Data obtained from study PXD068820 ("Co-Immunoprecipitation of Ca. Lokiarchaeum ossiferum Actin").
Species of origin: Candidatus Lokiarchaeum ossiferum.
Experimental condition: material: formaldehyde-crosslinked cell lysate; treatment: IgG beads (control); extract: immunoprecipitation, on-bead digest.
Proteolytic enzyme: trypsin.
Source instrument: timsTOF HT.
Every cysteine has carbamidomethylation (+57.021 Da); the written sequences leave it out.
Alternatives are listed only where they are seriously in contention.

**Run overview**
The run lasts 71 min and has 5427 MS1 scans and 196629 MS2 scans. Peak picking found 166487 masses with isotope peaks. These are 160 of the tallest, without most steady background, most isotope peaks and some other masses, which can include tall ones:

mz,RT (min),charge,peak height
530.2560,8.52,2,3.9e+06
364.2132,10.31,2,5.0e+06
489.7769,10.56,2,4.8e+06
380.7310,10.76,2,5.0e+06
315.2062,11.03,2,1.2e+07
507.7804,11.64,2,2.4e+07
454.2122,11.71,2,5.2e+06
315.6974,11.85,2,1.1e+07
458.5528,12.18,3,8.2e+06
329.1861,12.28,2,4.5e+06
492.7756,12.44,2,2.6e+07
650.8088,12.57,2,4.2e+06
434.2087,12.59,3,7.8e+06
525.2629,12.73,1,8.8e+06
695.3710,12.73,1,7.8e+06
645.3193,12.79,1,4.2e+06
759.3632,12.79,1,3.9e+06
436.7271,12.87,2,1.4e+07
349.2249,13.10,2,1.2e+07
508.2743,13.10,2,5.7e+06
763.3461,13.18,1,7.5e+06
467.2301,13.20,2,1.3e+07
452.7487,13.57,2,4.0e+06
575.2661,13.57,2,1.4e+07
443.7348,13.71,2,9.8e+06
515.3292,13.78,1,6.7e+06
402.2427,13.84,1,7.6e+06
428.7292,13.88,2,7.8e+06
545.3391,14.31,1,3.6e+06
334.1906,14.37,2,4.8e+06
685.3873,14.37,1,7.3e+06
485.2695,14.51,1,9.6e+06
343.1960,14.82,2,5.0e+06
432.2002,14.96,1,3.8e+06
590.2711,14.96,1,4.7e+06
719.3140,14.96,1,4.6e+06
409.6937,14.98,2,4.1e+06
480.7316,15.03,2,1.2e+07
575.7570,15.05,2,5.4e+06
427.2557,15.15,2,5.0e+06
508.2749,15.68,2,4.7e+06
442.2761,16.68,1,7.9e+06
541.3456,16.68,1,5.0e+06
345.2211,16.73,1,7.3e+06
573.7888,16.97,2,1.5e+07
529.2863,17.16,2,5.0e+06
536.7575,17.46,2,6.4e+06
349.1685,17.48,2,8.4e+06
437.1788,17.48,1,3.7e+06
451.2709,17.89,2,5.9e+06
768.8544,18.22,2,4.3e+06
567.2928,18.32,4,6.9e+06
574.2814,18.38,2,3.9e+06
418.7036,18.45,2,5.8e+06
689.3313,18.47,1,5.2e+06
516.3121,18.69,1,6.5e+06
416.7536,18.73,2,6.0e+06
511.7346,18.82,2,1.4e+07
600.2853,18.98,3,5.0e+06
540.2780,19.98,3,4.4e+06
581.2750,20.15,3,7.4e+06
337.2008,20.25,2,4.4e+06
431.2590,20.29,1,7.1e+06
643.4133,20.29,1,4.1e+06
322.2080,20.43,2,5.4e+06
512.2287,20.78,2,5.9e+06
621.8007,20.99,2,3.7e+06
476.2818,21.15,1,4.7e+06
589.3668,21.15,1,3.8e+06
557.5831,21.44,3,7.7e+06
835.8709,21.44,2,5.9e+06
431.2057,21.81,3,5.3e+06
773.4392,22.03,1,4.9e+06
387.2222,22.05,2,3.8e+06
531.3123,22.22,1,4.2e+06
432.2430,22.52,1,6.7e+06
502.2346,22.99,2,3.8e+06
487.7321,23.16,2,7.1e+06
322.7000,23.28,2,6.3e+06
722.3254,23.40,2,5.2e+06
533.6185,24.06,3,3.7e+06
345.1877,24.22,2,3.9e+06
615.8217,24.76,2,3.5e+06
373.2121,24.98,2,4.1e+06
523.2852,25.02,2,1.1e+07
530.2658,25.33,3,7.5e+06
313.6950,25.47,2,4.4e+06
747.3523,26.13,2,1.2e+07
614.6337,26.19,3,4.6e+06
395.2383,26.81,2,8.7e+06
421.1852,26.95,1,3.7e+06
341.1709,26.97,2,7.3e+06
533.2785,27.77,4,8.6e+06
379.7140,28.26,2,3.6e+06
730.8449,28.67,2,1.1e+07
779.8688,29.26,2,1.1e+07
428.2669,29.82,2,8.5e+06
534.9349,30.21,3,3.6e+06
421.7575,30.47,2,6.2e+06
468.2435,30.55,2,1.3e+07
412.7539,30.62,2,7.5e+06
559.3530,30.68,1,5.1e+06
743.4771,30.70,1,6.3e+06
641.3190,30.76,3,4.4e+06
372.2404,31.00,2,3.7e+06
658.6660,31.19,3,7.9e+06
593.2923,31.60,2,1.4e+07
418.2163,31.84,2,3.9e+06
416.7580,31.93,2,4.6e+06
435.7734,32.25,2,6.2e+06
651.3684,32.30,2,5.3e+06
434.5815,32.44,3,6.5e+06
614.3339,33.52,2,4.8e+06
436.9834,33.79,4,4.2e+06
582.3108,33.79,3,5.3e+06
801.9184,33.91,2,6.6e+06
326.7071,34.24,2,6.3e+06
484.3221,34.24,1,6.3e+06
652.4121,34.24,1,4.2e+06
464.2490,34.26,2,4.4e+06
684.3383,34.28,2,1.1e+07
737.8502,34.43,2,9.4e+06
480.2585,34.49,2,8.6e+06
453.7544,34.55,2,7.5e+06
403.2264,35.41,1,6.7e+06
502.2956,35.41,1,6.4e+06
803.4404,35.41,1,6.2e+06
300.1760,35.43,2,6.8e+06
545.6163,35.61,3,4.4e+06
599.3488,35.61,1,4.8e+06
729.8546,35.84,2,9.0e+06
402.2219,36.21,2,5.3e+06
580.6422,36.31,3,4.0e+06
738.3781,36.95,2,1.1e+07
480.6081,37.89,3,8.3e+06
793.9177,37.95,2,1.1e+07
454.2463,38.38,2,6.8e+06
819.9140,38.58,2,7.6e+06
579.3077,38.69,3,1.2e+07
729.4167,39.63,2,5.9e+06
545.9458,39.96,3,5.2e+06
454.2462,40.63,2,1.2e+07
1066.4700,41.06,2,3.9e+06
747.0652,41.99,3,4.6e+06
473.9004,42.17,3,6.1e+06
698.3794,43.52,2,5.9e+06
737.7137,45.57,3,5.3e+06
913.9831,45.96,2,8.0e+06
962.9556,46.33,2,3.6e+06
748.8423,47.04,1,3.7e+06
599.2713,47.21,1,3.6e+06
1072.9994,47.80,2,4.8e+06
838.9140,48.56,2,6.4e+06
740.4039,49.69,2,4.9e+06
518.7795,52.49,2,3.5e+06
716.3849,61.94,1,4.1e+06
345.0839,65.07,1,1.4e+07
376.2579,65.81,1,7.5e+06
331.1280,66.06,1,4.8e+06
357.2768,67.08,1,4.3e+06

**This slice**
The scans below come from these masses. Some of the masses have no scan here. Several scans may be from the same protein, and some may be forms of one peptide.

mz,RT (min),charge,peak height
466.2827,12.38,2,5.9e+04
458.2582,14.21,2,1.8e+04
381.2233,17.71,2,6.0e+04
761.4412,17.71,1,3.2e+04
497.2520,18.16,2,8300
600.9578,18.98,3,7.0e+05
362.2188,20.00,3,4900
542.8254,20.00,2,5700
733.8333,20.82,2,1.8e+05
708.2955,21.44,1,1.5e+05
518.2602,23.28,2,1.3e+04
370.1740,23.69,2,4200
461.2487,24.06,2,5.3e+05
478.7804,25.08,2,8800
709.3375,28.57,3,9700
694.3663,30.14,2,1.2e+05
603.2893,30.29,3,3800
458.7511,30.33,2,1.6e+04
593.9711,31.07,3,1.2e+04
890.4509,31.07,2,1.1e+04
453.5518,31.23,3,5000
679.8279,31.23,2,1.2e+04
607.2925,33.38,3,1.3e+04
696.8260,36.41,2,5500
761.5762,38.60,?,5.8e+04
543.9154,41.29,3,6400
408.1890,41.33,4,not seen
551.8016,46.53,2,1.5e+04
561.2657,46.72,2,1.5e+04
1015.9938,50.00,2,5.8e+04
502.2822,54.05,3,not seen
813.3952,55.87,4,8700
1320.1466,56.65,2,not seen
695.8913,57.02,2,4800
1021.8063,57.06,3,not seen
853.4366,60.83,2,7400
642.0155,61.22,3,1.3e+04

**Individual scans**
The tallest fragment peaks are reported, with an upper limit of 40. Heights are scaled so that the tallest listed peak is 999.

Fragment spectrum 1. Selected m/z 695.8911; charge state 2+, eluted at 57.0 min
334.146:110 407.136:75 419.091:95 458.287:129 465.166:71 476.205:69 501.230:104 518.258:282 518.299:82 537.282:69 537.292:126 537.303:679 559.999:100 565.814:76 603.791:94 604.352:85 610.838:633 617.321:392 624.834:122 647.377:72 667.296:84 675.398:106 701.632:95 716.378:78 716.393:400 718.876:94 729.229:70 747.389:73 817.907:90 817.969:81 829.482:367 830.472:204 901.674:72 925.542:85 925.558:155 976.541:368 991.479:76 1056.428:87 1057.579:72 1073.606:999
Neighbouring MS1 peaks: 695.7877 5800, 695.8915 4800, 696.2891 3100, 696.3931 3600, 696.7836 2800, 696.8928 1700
Labelled peaks: 1073.606 is y9, 537.303 is y9²⁺, 610.838 is y10²⁺, 716.393 is y6, 617.321 is y5, 976.541 is y8, 829.482 is y7, 518.258 is y4, 675.398 is b6, 501.230 is y4-NH3
Hits: {"VAFPFLVVNQEK": "99%"}
Protein: Glutaredoxin domain-containing protein (NEF87_000333, A0ABY6HKK1)

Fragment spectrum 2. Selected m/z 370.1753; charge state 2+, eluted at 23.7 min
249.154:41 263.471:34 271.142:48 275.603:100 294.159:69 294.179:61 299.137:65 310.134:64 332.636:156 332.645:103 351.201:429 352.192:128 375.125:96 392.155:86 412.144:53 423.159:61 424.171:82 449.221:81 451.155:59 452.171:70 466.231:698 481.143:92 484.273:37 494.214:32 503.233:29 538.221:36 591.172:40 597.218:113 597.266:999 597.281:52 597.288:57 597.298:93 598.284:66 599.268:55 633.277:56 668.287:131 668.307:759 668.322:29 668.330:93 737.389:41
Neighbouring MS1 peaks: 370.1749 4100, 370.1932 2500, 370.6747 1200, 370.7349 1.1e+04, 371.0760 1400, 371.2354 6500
Labelled peaks: 597.266 is y5, 668.307 is y6, 466.231 is y4, 351.201 is y3, 299.137 is y5²⁺, 294.179 is y2
Hits: {"AAMDGFK": "99%"}
Protein: SCP2 domain-containing protein (NEF87_004757, A0ABY6I1M3)

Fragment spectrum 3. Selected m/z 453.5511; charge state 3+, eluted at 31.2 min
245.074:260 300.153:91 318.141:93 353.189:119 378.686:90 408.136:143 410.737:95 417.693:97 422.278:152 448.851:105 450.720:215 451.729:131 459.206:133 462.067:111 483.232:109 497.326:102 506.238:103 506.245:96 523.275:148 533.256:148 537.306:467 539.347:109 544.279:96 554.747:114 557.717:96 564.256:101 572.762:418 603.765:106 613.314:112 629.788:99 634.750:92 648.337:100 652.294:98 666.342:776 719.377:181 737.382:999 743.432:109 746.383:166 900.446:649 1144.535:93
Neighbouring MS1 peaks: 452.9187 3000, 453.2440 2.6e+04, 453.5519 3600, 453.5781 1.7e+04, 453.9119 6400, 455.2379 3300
Labelled peaks: 737.382 is y6, 666.342 is y5, 900.446 is y7, 537.306 is y4, 572.762 is y9²⁺, 450.720 is y7²⁺, 719.377 is y6-H2O, 422.278 is y3, 459.206 is b4, 564.256 is y9-NH3²⁺, 648.337 is y5-H2O, 506.245 is y8-H2O²⁺, 1144.535 is y9
Hits: {"TIDEYAEDFKK": "99%"}
Protein: FAD-binding PCMH-type domain-containing protein (NEF87_004856, A0ABY6I174)

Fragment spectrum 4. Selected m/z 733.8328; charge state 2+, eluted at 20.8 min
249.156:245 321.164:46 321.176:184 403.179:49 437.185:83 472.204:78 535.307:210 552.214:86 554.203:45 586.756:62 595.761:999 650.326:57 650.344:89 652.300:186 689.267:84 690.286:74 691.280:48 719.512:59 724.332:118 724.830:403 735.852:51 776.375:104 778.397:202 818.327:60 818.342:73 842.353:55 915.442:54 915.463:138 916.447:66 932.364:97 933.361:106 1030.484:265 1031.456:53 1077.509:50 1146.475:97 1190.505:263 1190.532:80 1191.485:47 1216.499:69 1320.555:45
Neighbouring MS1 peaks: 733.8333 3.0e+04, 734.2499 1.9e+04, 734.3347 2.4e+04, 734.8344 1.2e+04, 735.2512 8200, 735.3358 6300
Labelled peaks: 595.761 is y10²⁺, 724.830 is p-H2O²⁺, 1030.484 is y9, 1190.505 is y10, 249.156 is a2, 535.307 is y5, 778.397 is y7, 652.300 is y11²⁺, 321.176 is y3, 915.463 is y8, 933.361 is b7 M+1, 1146.475 is b9, 932.364 is b7, 650.344 is y6, 552.214 is b4, 689.267 is b5, 437.185 is b3, 1216.499 is b10-NH3, 586.756 is y10-H2O²⁺, 1320.555 is b11
Hits: {"YICDHQDTISSK": "75%"}

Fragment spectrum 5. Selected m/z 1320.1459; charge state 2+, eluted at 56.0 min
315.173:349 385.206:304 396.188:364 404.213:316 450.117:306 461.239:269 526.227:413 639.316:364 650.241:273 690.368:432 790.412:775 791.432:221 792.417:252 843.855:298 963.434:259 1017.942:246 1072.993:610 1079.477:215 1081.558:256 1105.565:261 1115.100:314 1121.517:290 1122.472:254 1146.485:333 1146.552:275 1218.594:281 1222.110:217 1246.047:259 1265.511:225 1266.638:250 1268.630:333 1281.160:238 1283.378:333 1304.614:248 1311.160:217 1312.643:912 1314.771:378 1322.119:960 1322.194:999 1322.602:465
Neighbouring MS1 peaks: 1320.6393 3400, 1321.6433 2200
Labelled peaks: 790.412 is y7, 526.227 is b5, 639.316 is b6, 461.239 is y4-NH3, 963.434 is b10-H2O, 1266.638 is y11
Hits: {"NNPEAIGEVGLDYYAEITPNYAPK at M+1": "55%"}
Protein: D-aminoacyl-tRNA deacylase (NEF87_001857, A0ABY6HPZ4), if the peptide is right

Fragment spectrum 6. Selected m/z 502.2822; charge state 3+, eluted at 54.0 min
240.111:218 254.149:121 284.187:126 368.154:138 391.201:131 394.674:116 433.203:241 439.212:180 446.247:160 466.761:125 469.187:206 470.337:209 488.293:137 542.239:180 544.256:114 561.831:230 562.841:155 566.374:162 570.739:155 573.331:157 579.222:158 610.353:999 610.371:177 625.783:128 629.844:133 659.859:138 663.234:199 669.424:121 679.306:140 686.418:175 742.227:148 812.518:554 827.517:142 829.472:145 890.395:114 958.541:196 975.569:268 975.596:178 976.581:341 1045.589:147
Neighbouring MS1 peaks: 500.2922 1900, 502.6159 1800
Labelled peaks: 610.353 is y9²⁺, 812.518 is y6, 975.569 is y7, 561.831 is y8²⁺, 470.337 is y4, 958.541 is y7-NH3, 488.293 is y7²⁺
Hits: {"AVDPFYWRPLLK": "90%"}
Protein: Actin-related protein (NEF87_000996, A0ABY6HMH5)

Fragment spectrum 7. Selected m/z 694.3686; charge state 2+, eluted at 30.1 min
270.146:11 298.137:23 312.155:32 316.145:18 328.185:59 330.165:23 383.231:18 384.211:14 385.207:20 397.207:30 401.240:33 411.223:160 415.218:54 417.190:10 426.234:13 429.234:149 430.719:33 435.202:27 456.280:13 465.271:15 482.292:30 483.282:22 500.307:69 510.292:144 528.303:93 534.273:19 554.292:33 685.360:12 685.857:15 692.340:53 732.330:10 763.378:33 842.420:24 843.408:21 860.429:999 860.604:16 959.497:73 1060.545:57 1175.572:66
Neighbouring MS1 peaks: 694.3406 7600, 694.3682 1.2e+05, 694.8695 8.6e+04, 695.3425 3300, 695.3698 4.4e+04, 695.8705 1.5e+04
Labelled peaks: none made
Hits: no confident match

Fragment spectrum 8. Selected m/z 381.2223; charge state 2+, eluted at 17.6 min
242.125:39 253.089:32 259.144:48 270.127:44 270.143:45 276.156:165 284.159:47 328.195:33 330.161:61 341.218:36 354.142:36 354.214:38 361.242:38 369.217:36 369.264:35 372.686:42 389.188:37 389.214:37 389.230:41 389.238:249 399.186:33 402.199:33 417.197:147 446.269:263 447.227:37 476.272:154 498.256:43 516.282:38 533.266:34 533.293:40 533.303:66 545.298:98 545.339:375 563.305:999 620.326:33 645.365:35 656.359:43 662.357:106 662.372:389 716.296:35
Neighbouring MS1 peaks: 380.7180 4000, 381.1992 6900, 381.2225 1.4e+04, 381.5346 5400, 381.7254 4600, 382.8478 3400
Labelled peaks: 563.305 is y5, 662.372 is y6, 389.238 is y3, 276.156 is y2, 476.272 is y4, 417.197 is internal SSLE, 545.298 is y5-H2O
Hits: {"VVSSLEK": "98%"}
Protein: Exosome complex component Rrp42 (NEF87_002549, A0ABY6HUP0)

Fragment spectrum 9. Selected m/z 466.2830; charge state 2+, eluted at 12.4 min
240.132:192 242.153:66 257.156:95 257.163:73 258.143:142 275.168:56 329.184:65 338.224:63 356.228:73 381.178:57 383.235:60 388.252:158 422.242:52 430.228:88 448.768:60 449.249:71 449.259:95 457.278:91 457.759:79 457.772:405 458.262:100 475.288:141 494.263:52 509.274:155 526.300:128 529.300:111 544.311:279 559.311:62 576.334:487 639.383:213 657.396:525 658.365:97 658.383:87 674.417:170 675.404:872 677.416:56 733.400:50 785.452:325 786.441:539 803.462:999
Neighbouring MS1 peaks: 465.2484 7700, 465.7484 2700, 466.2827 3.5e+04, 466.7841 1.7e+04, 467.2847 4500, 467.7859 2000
Labelled peaks: 803.462 is y7, 675.404 is y6, 786.441 is y7-NH3, 657.396 is b6, 576.334 is y5, 457.772 is p-NH3²⁺, 785.452 is b7, 544.311 is b5, 639.383 is b6-H2O, 240.132 is b2-NH3, 388.252 is y3, 258.143 is y2-NH3, 475.288 is y4, 526.300 is b5-H2O, 458.262 is y4-NH3, 457.278 is b4, 430.228 is internal TSIQ, 658.383 is y6-NH3, 356.228 is b3, 257.163 is b2, 329.184 is internal QVT, 338.224 is b3-H2O, 559.311 is y5-NH3, 275.168 is y2
Hits: {"KQVTSIQK": "99%"}
Protein: Exosome complex component Rrp42 (NEF87_002549, A0ABY6HUP0)

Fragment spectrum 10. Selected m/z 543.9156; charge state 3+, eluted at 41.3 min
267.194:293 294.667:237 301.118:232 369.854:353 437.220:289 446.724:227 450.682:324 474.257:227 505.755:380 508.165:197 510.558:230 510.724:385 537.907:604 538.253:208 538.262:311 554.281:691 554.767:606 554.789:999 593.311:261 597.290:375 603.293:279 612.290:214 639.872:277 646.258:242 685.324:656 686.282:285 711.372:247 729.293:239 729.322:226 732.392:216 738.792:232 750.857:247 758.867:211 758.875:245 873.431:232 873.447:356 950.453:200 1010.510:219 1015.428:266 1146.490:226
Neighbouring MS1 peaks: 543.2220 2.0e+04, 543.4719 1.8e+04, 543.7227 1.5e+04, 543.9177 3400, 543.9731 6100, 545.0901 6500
Labelled peaks: 554.281 is y9²⁺, 685.324 is y11²⁺, 537.907 is p-H2O³⁺, 505.755 is y8²⁺, 597.290 is y5, 873.447 is y7, 437.220 is y7²⁺, 1015.428 is b8-H2O, 750.857 is y12²⁺, 1146.490 is b9-H2O, 1010.510 is y8
Hits: {"EMFDPHYIMHPGR": "99%"}
Protein: FAD-binding PCMH-type domain-containing protein (NEF87_004856, A0ABY6I174)

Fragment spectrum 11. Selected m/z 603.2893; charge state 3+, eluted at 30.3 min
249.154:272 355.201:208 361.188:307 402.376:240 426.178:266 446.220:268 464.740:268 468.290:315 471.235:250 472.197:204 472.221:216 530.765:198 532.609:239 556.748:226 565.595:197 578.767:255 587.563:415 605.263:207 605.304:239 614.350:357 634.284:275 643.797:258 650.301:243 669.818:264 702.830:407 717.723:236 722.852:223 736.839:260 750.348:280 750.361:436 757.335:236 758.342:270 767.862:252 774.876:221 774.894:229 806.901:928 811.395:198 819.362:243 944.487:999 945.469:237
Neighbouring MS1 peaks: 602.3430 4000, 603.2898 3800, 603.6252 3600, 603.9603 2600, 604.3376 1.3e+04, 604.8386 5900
Labelled peaks: 944.487 is y8, 468.290 is y4, 578.767 is y10-NH3²⁺, 757.335 is y13-H2O²⁺, 565.595 is y14³⁺
Hits: {"LYQTENDPYSEIHAK": "60%"}
Protein: ATP-dependent RNA helicase SrmB (NEF87_000481, A0ABY6HL95), if the peptide is right

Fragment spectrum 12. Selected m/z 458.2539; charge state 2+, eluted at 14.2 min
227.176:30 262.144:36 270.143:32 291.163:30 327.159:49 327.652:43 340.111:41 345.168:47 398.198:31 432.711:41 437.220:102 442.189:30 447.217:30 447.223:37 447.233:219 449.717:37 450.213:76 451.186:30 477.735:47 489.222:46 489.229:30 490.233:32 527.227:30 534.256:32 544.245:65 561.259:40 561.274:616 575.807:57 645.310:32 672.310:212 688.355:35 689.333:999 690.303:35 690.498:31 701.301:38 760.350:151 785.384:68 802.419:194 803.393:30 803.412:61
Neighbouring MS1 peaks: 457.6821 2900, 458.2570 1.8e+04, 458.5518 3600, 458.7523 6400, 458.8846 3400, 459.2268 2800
Labelled peaks: 689.333 is y7, 561.274 is y6, 447.233 is y5, 672.310 is y7-NH3, 802.419 is y8, 785.384 is y8-NH3, 544.245 is y6-NH3, 345.168 is y7²⁺, 227.176 is b2
Hits: {"ILQNGGASR": "99%"}
Protein: Pyruvate kinase (NEF87_004534, A0ABY6HXJ5)

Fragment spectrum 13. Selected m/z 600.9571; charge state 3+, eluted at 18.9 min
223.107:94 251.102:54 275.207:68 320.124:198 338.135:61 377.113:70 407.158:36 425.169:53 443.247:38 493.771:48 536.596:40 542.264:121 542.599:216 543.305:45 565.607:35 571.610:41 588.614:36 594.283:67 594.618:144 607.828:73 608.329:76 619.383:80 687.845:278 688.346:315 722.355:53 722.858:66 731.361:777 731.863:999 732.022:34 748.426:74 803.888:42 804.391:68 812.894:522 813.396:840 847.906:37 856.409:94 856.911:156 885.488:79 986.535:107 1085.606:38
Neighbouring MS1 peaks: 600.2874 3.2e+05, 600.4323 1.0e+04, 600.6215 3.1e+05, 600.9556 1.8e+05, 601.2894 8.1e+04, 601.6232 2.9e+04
Labelled peaks: none made
Hits: no peptide assigned

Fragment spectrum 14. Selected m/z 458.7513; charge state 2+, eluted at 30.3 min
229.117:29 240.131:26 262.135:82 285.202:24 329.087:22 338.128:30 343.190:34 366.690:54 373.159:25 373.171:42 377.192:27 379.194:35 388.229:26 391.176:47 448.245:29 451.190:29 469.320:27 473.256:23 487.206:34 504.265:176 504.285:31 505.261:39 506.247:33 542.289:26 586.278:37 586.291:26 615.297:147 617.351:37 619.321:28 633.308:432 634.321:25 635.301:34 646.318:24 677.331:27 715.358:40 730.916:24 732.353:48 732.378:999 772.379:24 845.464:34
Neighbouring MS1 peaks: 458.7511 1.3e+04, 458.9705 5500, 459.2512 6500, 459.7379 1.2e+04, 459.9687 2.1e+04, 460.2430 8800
Labelled peaks: none made
Hits: no reliable match

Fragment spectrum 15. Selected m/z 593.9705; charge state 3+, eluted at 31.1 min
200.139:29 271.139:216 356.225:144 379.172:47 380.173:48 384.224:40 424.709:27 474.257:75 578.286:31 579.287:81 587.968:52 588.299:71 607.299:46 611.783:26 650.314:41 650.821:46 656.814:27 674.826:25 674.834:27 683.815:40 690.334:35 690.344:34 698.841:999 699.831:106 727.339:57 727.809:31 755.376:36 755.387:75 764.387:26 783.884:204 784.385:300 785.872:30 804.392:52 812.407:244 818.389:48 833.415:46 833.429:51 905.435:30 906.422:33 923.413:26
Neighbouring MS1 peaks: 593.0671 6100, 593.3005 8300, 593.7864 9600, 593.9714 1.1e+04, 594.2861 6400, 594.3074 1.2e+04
Labelled peaks: 698.841 is y13²⁺, 812.407 is y15²⁺, 271.139 is b3, 579.287 is internal PSGHLS, 474.257 is y4, 588.299 is y5, 587.968 is p-H2O³⁺, 818.389 is y7, 379.172 is internal PSGH, 650.821 is y12²⁺ M+1, 650.314 is y12²⁺, 384.224 is b4, 755.376 is y14²⁺, 690.334 is y13-NH3²⁺, 578.286 is y10²⁺
Hits: {"GVNIPSGHLSTENPTEK": "99%"}
Protein: Pyruvate kinase (NEF87_004534, A0ABY6HXJ5)

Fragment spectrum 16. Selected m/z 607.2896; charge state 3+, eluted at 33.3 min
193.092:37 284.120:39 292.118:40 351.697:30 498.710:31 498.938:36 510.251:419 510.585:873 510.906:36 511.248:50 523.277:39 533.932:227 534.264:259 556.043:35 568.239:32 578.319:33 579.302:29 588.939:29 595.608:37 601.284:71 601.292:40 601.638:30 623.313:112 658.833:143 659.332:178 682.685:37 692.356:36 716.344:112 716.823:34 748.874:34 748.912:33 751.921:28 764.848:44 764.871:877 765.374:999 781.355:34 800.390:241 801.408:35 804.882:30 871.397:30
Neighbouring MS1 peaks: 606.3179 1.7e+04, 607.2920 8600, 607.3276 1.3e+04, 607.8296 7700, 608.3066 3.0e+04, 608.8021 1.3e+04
Labelled peaks: 765.374 is y15²⁺ M+1, 764.871 is y15²⁺, 510.251 is y15³⁺, 534.264 is y16³⁺ M+1, 800.390 is y16²⁺, 533.932 is y16³⁺, 659.332 is y13²⁺ M+1, 658.833 is y13²⁺, 716.344 is y14²⁺, 623.313 is y12²⁺, 601.284 is p-H2O³⁺, 523.277 is y10²⁺
Hits: {"GYAPDAAESAADRVEAAR": "90%"}
Protein: Uncharacterized protein (NEF87_004384, A0ABY6HX40)

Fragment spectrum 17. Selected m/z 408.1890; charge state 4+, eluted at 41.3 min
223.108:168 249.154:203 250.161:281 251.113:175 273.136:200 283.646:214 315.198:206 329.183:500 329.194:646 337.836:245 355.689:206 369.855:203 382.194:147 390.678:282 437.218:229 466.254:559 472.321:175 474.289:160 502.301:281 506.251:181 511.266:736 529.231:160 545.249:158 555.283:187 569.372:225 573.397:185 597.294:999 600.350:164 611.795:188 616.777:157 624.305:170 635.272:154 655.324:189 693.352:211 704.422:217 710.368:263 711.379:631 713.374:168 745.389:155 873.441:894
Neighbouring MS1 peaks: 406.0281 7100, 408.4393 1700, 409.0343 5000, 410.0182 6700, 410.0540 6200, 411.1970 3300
The same neutral mass as scan 10, in a different charge state and at about the same time. The peaks in common include scan 10's y5, y7 and y7²⁺.
Labelled peaks: 597.294 is y5, 873.441 is y7, 511.266 is internal PHYI, 329.194 is y3, 466.254 is y4, 710.368 is y6, 437.218 is y7²⁺, 693.352 is y6-NH3, 355.689 is y6²⁺, 369.855 is y9³⁺, 611.795 is y10²⁺, 382.194 is internal IMH
Hits: {"EMFDPHYIMHPGR": "99%"}
Protein: FAD-binding PCMH-type domain-containing protein (NEF87_004856, A0ABY6I174)

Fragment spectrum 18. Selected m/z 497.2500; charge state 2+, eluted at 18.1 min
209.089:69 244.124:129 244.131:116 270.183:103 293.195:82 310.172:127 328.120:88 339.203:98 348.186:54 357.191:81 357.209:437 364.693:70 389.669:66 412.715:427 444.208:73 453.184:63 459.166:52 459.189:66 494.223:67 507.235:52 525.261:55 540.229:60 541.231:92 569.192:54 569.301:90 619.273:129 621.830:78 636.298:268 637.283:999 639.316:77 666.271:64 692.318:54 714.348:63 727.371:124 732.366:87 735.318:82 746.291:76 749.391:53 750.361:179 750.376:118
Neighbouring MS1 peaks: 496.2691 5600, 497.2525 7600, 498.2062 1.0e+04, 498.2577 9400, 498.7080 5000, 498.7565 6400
Labelled peaks: 637.283 is y5, 357.209 is b3, 750.361 is y6, 619.273 is y5-H2O, 310.172 is y2, 244.131 is b2, 339.203 is b3-H2O, 569.301 is b5, 732.366 is y6-H2O, 540.229 is y4
Hits: {"DKIPN(deam)DYK": "98%"}
Protein: FAD-binding PCMH-type domain-containing protein (NEF87_004856, A0ABY6I174)

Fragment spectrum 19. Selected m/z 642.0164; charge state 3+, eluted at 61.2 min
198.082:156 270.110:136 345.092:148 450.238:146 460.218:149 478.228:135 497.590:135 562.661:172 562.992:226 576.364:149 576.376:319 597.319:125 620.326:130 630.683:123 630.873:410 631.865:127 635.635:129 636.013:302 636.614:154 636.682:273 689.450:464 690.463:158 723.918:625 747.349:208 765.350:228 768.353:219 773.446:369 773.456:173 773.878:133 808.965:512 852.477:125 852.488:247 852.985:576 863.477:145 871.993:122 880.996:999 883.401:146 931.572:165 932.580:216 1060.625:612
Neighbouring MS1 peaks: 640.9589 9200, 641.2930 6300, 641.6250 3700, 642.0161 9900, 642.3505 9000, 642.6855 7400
Labelled peaks: 880.996 is y16²⁺, 723.918 is y12²⁺, 1060.625 is y9, 808.965 is y14²⁺, 689.450 is y6, 630.873 is y11²⁺, 773.446 is y13²⁺, 576.376 is y5, 636.013 is p-H2O³⁺, 852.488 is y15²⁺, 765.350 is b7, 747.349 is b7-H2O, 931.572 is y8, 460.218 is b5-H2O, 478.228 is b5, 871.993 is y16-H2O²⁺
Hits: {"YGSAVWTVEEIITLSKK": "99%"}
Protein: Exosome complex component Rrp42 (NEF87_002549, A0ABY6HUP0)

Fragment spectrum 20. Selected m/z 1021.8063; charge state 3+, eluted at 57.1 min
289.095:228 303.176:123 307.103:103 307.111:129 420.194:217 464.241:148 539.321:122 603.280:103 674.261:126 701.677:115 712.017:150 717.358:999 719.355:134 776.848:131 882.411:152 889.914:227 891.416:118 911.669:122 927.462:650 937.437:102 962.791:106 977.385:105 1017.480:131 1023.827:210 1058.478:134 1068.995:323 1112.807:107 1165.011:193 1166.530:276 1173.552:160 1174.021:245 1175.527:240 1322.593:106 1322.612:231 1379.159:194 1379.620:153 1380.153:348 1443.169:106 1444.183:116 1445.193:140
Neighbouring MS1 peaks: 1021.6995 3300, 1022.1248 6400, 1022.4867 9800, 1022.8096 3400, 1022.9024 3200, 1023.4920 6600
Labelled peaks: 717.358 is y12²⁺, 1165.011 is y19-NH3²⁺, 1173.552 is y19²⁺, 977.385 is b9-NH3
Hits: {"NGTSENLYN(deam)DGYWLFVEGNHDVLEFK at M+2": "20%", "N(deam)GTSENLYNDGYWLFVEGNHDVLEFK at M+2": "15%", "NGTSEN(deam)LYNDGYWLFVEGNHDVLEFK at M+2": "5%", "NGTSENLYNDGYWLFVEGNHDVLEFK at M+3": "5%"}
The 1 Da shift has two readings: isotope or deamidation.
Protein: ATP-dependent RNA helicase SrmB (NEF87_000481, A0ABY6HL95), if the peptide is right

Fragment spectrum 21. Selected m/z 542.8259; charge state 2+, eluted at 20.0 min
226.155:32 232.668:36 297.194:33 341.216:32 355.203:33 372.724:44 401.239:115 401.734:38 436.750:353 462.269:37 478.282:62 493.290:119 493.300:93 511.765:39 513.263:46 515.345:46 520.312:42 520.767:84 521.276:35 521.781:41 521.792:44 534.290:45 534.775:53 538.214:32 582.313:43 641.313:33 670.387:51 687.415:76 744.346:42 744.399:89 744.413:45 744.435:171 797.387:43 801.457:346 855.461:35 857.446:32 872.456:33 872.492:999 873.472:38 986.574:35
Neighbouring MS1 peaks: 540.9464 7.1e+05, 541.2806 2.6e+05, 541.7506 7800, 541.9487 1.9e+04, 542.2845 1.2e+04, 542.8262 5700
Labelled peaks: 872.492 is y9, 436.750 is y9²⁺, 801.457 is y8, 744.435 is y7, 493.290 is y10²⁺, 687.415 is y6, 670.387 is y6-NH3, 372.724 is y7²⁺, 855.461 is y9-NH3, 341.216 is b4
Hits: {"VIAGGPISSRK": "99%"}
Protein: Pyruvate kinase (NEF87_004534, A0ABY6HXJ5)

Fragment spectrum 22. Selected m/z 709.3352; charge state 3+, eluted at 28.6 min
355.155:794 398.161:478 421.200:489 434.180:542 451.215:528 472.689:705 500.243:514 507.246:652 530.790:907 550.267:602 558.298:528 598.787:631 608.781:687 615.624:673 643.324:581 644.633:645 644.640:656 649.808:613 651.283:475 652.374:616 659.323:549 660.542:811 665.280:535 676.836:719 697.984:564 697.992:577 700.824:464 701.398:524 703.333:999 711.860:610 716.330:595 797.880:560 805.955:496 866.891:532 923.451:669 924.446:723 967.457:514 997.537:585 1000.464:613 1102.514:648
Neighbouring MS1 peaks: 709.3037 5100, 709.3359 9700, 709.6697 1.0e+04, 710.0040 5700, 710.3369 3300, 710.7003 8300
Labelled peaks: 703.333 is p-H2O³⁺, 615.624 is y16³⁺, 644.640 is y17³⁺, 598.787 is b11-H2O²⁺, 649.808 is y12-H2O²⁺, 716.330 is y13²⁺, 797.880 is y14²⁺, 500.243 is y9²⁺, 421.200 is y7²⁺
Hits: {"GHSIHYDGFISATNHDQAR": "60%"}
Protein: Phosphoenolpyruvate carboxykinase [GTP] (pckG, A0ABY6HWC6), if the peptide is right

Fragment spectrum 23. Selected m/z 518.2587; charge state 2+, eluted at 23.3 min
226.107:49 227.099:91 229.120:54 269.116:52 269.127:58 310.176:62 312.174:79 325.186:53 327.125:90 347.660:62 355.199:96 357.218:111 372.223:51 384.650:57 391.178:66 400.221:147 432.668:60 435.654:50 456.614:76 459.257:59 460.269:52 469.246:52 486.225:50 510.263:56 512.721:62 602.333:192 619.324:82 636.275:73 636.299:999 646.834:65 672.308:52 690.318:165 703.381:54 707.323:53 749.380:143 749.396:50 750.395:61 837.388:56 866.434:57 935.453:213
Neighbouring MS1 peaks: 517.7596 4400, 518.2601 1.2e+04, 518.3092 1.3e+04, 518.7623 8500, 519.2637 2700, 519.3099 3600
Labelled peaks: 636.299 is y5, 400.221 is b3, 749.380 is y6, 310.176 is y2, 269.127 is b2-H2O, 325.186 is internal IPN, 372.223 is a3
Hits: {"(carb)-DKIPNDYK": "35%"}
Protein: FAD-binding PCMH-type domain-containing protein (NEF87_004856, A0ABY6I174), if the peptide is right

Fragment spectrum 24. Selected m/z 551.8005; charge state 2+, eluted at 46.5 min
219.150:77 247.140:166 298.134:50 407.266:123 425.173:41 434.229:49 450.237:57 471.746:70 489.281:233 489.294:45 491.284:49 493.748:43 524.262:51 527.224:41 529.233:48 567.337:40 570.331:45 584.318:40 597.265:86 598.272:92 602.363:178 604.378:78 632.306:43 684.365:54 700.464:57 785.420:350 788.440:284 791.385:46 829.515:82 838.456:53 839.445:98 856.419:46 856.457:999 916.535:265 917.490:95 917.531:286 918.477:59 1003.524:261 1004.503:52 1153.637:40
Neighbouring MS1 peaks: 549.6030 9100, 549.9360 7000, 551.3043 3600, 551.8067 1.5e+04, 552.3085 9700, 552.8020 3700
Labelled peaks: 856.457 is y7, 785.420 is y6, 1003.524 is y8, 407.266 is y3, 219.150 is a2, 570.331 is y4, 493.748 is y8-NH3²⁺
Hits: {"VFATNYFLK": "99%"}
Protein: Phosphoenolpyruvate carboxykinase [GTP] (pckG, A0ABY6HWC6)

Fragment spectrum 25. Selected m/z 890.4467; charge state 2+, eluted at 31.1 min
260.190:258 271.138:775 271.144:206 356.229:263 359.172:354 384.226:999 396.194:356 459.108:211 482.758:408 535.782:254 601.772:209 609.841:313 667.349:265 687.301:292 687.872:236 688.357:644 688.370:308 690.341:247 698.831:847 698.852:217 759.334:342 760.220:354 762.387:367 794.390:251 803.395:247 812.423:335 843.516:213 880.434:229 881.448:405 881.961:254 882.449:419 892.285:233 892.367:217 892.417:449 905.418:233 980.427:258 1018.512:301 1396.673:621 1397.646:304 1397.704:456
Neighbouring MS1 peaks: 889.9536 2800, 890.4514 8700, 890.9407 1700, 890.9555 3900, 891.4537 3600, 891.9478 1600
The same neutral mass as scan 15, in a different charge state and at about the same time. Recurring here: that scan's b3, b4 and y13²⁺.
Labelled peaks: 384.226 is b4, 698.831 is y13²⁺, 271.138 is b3, 1396.673 is y13, 881.448 is p-H2O²⁺, 762.387 is b8, 1018.512 is y9, 356.229 is a4, 803.395 is y15-H2O²⁺, 905.418 is y8
Hits: {"GVNIPSGHLSTENPTEK": "90%"}
Protein: Pyruvate kinase (NEF87_004534, A0ABY6HXJ5)

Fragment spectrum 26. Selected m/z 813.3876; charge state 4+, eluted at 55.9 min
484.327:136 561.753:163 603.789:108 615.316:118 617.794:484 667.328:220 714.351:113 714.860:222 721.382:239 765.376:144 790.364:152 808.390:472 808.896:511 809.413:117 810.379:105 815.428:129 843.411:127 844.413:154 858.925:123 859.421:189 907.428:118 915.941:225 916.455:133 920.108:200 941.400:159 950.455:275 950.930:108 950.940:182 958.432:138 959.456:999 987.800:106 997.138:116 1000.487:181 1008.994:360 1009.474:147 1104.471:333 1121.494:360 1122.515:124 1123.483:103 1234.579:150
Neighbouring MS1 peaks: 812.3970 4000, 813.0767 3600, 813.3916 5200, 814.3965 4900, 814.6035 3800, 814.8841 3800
Labelled peaks: 959.456 is y16²⁺, 808.896 is p-H2O⁴⁺, 808.390 is y13²⁺, 1121.494 is b9, 1008.994 is y17²⁺, 1104.471 is b9-NH3, 950.455 is y16-H2O²⁺, 915.941 is y15²⁺, 859.421 is y14²⁺ M+1, 950.940 is y16-NH3²⁺, 1000.487 is y17-NH3²⁺, 941.400 is b8-NH3, 1234.579 is b10, 958.432 is b8, 843.411 is b7, 858.925 is y14²⁺, 907.428 is y15-NH3²⁺, 714.351 is y11²⁺
Hits: {"LMQENNLDYIVSNTSTPDYFHLIEHEK": "90%"}
Protein: D-aminoacyl-tRNA deacylase (NEF87_001857, A0ABY6HPZ4)

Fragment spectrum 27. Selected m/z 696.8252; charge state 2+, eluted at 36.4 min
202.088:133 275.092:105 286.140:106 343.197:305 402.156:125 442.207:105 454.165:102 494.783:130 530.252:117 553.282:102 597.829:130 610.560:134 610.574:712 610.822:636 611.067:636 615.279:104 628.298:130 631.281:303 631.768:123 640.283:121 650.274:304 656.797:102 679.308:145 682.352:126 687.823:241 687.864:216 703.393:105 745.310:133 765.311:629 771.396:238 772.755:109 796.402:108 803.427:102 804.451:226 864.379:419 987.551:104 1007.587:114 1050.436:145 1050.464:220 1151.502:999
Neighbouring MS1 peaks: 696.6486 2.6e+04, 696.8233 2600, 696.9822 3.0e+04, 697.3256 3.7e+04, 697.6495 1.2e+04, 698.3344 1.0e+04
Labelled peaks: 1151.502 is y9, 765.311 is y6, 864.379 is y7, 343.197 is b3, 650.274 is y5, 631.281 is y10-H2O²⁺, 687.823 is p-H2O²⁺, 1050.464 is y8, 631.768 is y10-NH3²⁺, 640.283 is y10²⁺
Hits: {"IQTWVDDQMEK": "99%"}
Protein: ATP-dependent RNA helicase SrmB (NEF87_000481, A0ABY6HL95)

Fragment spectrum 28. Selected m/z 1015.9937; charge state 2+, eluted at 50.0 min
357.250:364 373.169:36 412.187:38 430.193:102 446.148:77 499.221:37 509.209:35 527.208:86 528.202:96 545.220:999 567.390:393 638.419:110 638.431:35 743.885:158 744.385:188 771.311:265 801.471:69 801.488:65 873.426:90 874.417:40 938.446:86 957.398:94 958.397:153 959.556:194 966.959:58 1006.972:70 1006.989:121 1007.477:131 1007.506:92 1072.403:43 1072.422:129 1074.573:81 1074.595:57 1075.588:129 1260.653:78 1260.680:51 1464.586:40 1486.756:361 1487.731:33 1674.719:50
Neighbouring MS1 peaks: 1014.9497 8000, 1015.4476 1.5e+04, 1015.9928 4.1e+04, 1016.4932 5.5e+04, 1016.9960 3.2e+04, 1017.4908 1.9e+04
Labelled peaks: 545.220 is b6, 567.390 is y5, 357.250 is y3, 1486.756 is y13, 771.311 is b8, 959.556 is y9, 744.385 is y13²⁺ M+1, 743.885 is y13²⁺, 1007.477 is p-NH3²⁺, 1072.422 is b10, 1006.989 is p-H2O²⁺, 638.419 is y6, 430.193 is b5, 957.398 is b9, 873.426 is y16²⁺, 527.208 is b6-H2O, 1074.573 is y10, 1260.653 is y11, 801.488 is y7, 1674.719 is b16, 1464.586 is b14, 412.187 is b5-H2O, 373.169 is b4
Hits: {"VGESGDPEWDGTYAPLPIK": "99%"}
Protein: Exosome complex component Rrp42 (NEF87_002549, A0ABY6HUP0)

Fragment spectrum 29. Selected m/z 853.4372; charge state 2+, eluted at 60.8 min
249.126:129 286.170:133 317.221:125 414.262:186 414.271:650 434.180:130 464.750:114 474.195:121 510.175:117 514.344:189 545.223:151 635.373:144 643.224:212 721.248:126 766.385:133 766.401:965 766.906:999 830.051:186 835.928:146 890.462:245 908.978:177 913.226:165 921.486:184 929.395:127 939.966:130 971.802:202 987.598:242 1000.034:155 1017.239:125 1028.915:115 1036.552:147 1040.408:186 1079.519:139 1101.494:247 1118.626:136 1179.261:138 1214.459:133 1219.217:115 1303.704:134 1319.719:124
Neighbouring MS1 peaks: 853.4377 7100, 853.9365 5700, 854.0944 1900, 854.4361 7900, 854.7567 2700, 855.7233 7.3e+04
Labelled peaks: 766.906 is y14²⁺ M+1, 766.401 is y14²⁺, 414.271 is y4, 987.598 is y9, 545.223 is internal PMANM, 1118.626 is y10, 1303.704 is y12, 317.221 is y3, 474.195 is b5
Hits: {"SSPMANMDFVIVPLGK": "90%"}
Protein: Phosphoenolpyruvate carboxykinase [GTP] (pckG, A0ABY6HWC6)

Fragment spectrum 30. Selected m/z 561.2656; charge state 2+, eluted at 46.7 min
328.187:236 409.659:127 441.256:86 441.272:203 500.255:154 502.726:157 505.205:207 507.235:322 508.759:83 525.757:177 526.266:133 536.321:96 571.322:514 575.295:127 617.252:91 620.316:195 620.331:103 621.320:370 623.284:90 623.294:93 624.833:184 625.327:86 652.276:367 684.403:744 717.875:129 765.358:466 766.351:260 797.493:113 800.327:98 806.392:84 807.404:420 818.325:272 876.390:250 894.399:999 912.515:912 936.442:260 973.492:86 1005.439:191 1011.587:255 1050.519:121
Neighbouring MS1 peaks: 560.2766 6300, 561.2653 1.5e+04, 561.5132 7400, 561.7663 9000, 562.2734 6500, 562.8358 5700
Labelled peaks: 894.399 is y7, 765.358 is y6, 652.276 is y5, 876.390 is y7-H2O, 505.205 is y4, 1005.439 is y8-NH3, 502.726 is y8-H2O²⁺
Hits: {"VQELFDFSH": "99%"}
Protein: Flavin reductase like domain-containing protein (NEF87_004227, A0ABY6HWP9)

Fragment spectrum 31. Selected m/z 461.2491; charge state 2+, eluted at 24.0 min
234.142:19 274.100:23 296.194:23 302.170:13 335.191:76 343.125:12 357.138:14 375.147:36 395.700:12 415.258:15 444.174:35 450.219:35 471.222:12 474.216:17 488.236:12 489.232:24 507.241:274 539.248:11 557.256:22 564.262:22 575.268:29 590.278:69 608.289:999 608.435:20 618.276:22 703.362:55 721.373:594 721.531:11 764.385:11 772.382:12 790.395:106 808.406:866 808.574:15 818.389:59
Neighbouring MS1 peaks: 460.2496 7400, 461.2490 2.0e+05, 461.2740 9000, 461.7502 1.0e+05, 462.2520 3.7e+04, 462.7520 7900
Labelled peaks: 608.289 is y6, 808.406 is y8, 721.373 is y7, 507.241 is y5, 790.395 is y8-H2O, 335.191 is y3, 590.278 is y6-H2O, 703.362 is y7-H2O, 450.219 is y4, 489.232 is y5-H2O, 296.194 is b3-H2O, 234.142 is y2, 415.258 is b4, 302.170 is internal SIT, 395.700 is y8-H2O²⁺
Hits: {"ISITGDTSK": "75%"}

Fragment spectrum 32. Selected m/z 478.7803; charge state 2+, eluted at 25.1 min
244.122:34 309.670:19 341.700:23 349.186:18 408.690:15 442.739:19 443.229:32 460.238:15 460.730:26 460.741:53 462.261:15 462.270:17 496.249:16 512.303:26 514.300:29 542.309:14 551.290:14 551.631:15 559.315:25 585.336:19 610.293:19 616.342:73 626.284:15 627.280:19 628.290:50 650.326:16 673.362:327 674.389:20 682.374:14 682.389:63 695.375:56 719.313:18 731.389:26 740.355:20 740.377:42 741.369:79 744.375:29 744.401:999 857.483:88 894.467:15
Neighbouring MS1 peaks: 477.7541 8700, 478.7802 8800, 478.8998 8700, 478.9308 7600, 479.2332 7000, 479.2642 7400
Relative to scan 21, the neutral mass is about 128.09 Da lighter. Moved by the same mass: scan 21's y6 to 559.315 (y5 here), y7 to 616.342 (y6 here), y8 to 673.362 (y7 here), y9 to 744.401 (y8 here).
Labelled peaks: 744.401 is y8, 673.362 is y7, 857.483 is y9, 616.342 is y6, 559.315 is y5, 349.186 is y3, 462.270 is y4
Hits: {"VIAGGPISSR": "99%"}
Protein: Pyruvate kinase (NEF87_004534, A0ABY6HXJ5)

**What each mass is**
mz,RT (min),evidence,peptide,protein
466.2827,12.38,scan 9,KQVTSIQK,Exosome complex component Rrp42 (A0ABY6HUP0)
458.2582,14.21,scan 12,ILQNGGASR,Pyruvate kinase (A0ABY6HXJ5)
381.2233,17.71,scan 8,VVSSLEK,Exosome complex component Rrp42 (A0ABY6HUP0)
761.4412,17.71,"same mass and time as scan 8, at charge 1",VVSSLEK,Exosome complex component Rrp42 (A0ABY6HUP0)
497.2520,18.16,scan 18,DKIPN(deam)DYK,FAD-binding PCMH-type domain-containing protein (A0ABY6I174)
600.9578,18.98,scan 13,unknown,-
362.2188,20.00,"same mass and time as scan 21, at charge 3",VIAGGPISSRK,Pyruvate kinase (A0ABY6HXJ5)
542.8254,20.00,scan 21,VIAGGPISSRK,Pyruvate kinase (A0ABY6HXJ5)
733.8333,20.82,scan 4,YICDHQDTISSK (uncertain),-
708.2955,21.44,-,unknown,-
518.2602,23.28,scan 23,(carb)-DKIPNDYK (only a guess),"FAD-binding PCMH-type domain-containing protein (A0ABY6I174), if the peptide is right"
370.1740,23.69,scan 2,AAMDGFK,SCP2 domain-containing protein (A0ABY6I1M3)
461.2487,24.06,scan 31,ISITGDTSK (uncertain),-
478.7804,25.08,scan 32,VIAGGPISSR,Pyruvate kinase (A0ABY6HXJ5)
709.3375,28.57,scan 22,GHSIHYDGFISATNHDQAR (uncertain),"pckG, if the peptide is right"
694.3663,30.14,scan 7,unknown,-
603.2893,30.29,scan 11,LYQTENDPYSEIHAK (uncertain),"ATP-dependent RNA helicase SrmB (A0ABY6HL95), if the peptide is right"
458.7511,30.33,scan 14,unknown,-
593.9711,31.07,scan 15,GVNIPSGHLSTENPTEK,Pyruvate kinase (A0ABY6HXJ5)
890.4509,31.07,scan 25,GVNIPSGHLSTENPTEK,Pyruvate kinase (A0ABY6HXJ5)
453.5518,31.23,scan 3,TIDEYAEDFKK,FAD-binding PCMH-type domain-containing protein (A0ABY6I174)
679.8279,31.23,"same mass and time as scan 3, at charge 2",TIDEYAEDFKK,FAD-binding PCMH-type domain-containing protein (A0ABY6I174)
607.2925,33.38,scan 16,GYAPDAAESAADRVEAAR,Uncharacterized protein (A0ABY6HX40)
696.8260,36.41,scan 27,IQTWVDDQMEK,ATP-dependent RNA helicase SrmB (A0ABY6HL95)
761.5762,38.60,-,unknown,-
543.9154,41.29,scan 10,EMFDPHYIMHPGR,FAD-binding PCMH-type domain-containing protein (A0ABY6I174)
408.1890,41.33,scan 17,EMFDPHYIMHPGR,FAD-binding PCMH-type domain-containing protein (A0ABY6I174)
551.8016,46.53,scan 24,VFATNYFLK,pckG
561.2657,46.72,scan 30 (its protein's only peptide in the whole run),VQELFDFSH,Flavin reductase like domain-containing protein (A0ABY6HWP9) (rests on one peptide)
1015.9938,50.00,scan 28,VGESGDPEWDGTYAPLPIK,Exosome complex component Rrp42 (A0ABY6HUP0)
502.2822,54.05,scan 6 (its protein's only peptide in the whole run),AVDPFYWRPLLK,Actin-related protein (A0ABY6HMH5) (rests on one peptide)
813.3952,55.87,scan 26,LMQENNLDYIVSNTSTPDYFHLIEHEK,D-aminoacyl-tRNA deacylase (A0ABY6HPZ4)
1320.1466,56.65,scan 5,NNPEAIGEVGLDYYAEITPNYAPK at M+1 (uncertain),"D-aminoacyl-tRNA deacylase (A0ABY6HPZ4), if the peptide is right"
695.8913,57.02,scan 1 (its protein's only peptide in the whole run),VAFPFLVVNQEK,Glutaredoxin domain-containing protein (A0ABY6HKK1) (rests on one peptide)
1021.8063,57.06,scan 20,NGTSENLYN(deam)DGYWLFVEGNHDVLEFK at M+2 (only a guess),"ATP-dependent RNA helicase SrmB (A0ABY6HL95), if the peptide is right"
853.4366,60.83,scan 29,SSPMANMDFVIVPLGK,pckG
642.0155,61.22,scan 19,YGSAVWTVEEIITLSKK,Exosome complex component Rrp42 (A0ABY6HUP0)

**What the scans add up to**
- Scans 3, 10, 17 and 18: 3 peptides of FAD-binding PCMH-type domain-containing protein (NEF87_004856, A0ABY6I174). These scans cover residues 284-291, 321-331 and 479-491 of its 495 residues. Scan 23 may belong here too.
- Scans 8, 9, 19 and 28: 4 peptides of Exosome complex component Rrp42 (NEF87_002549, A0ABY6HUP0). These scans cover residues 6-12, 171-189 and 228-252 of its 274 residues.
- Scans 12, 15, 21, 25 and 32: 4 peptides of Pyruvate kinase (NEF87_004534, A0ABY6HXJ5). These scans cover residues 152-179 and 212-220 of its 503 residues.
- Scans 24 and 29: 2 peptides of Phosphoenolpyruvate carboxykinase [GTP] (pckG, A0ABY6HWC6). These scans cover residues 469-484 and 502-510 of its 630 residues. Scan 22 may belong here too.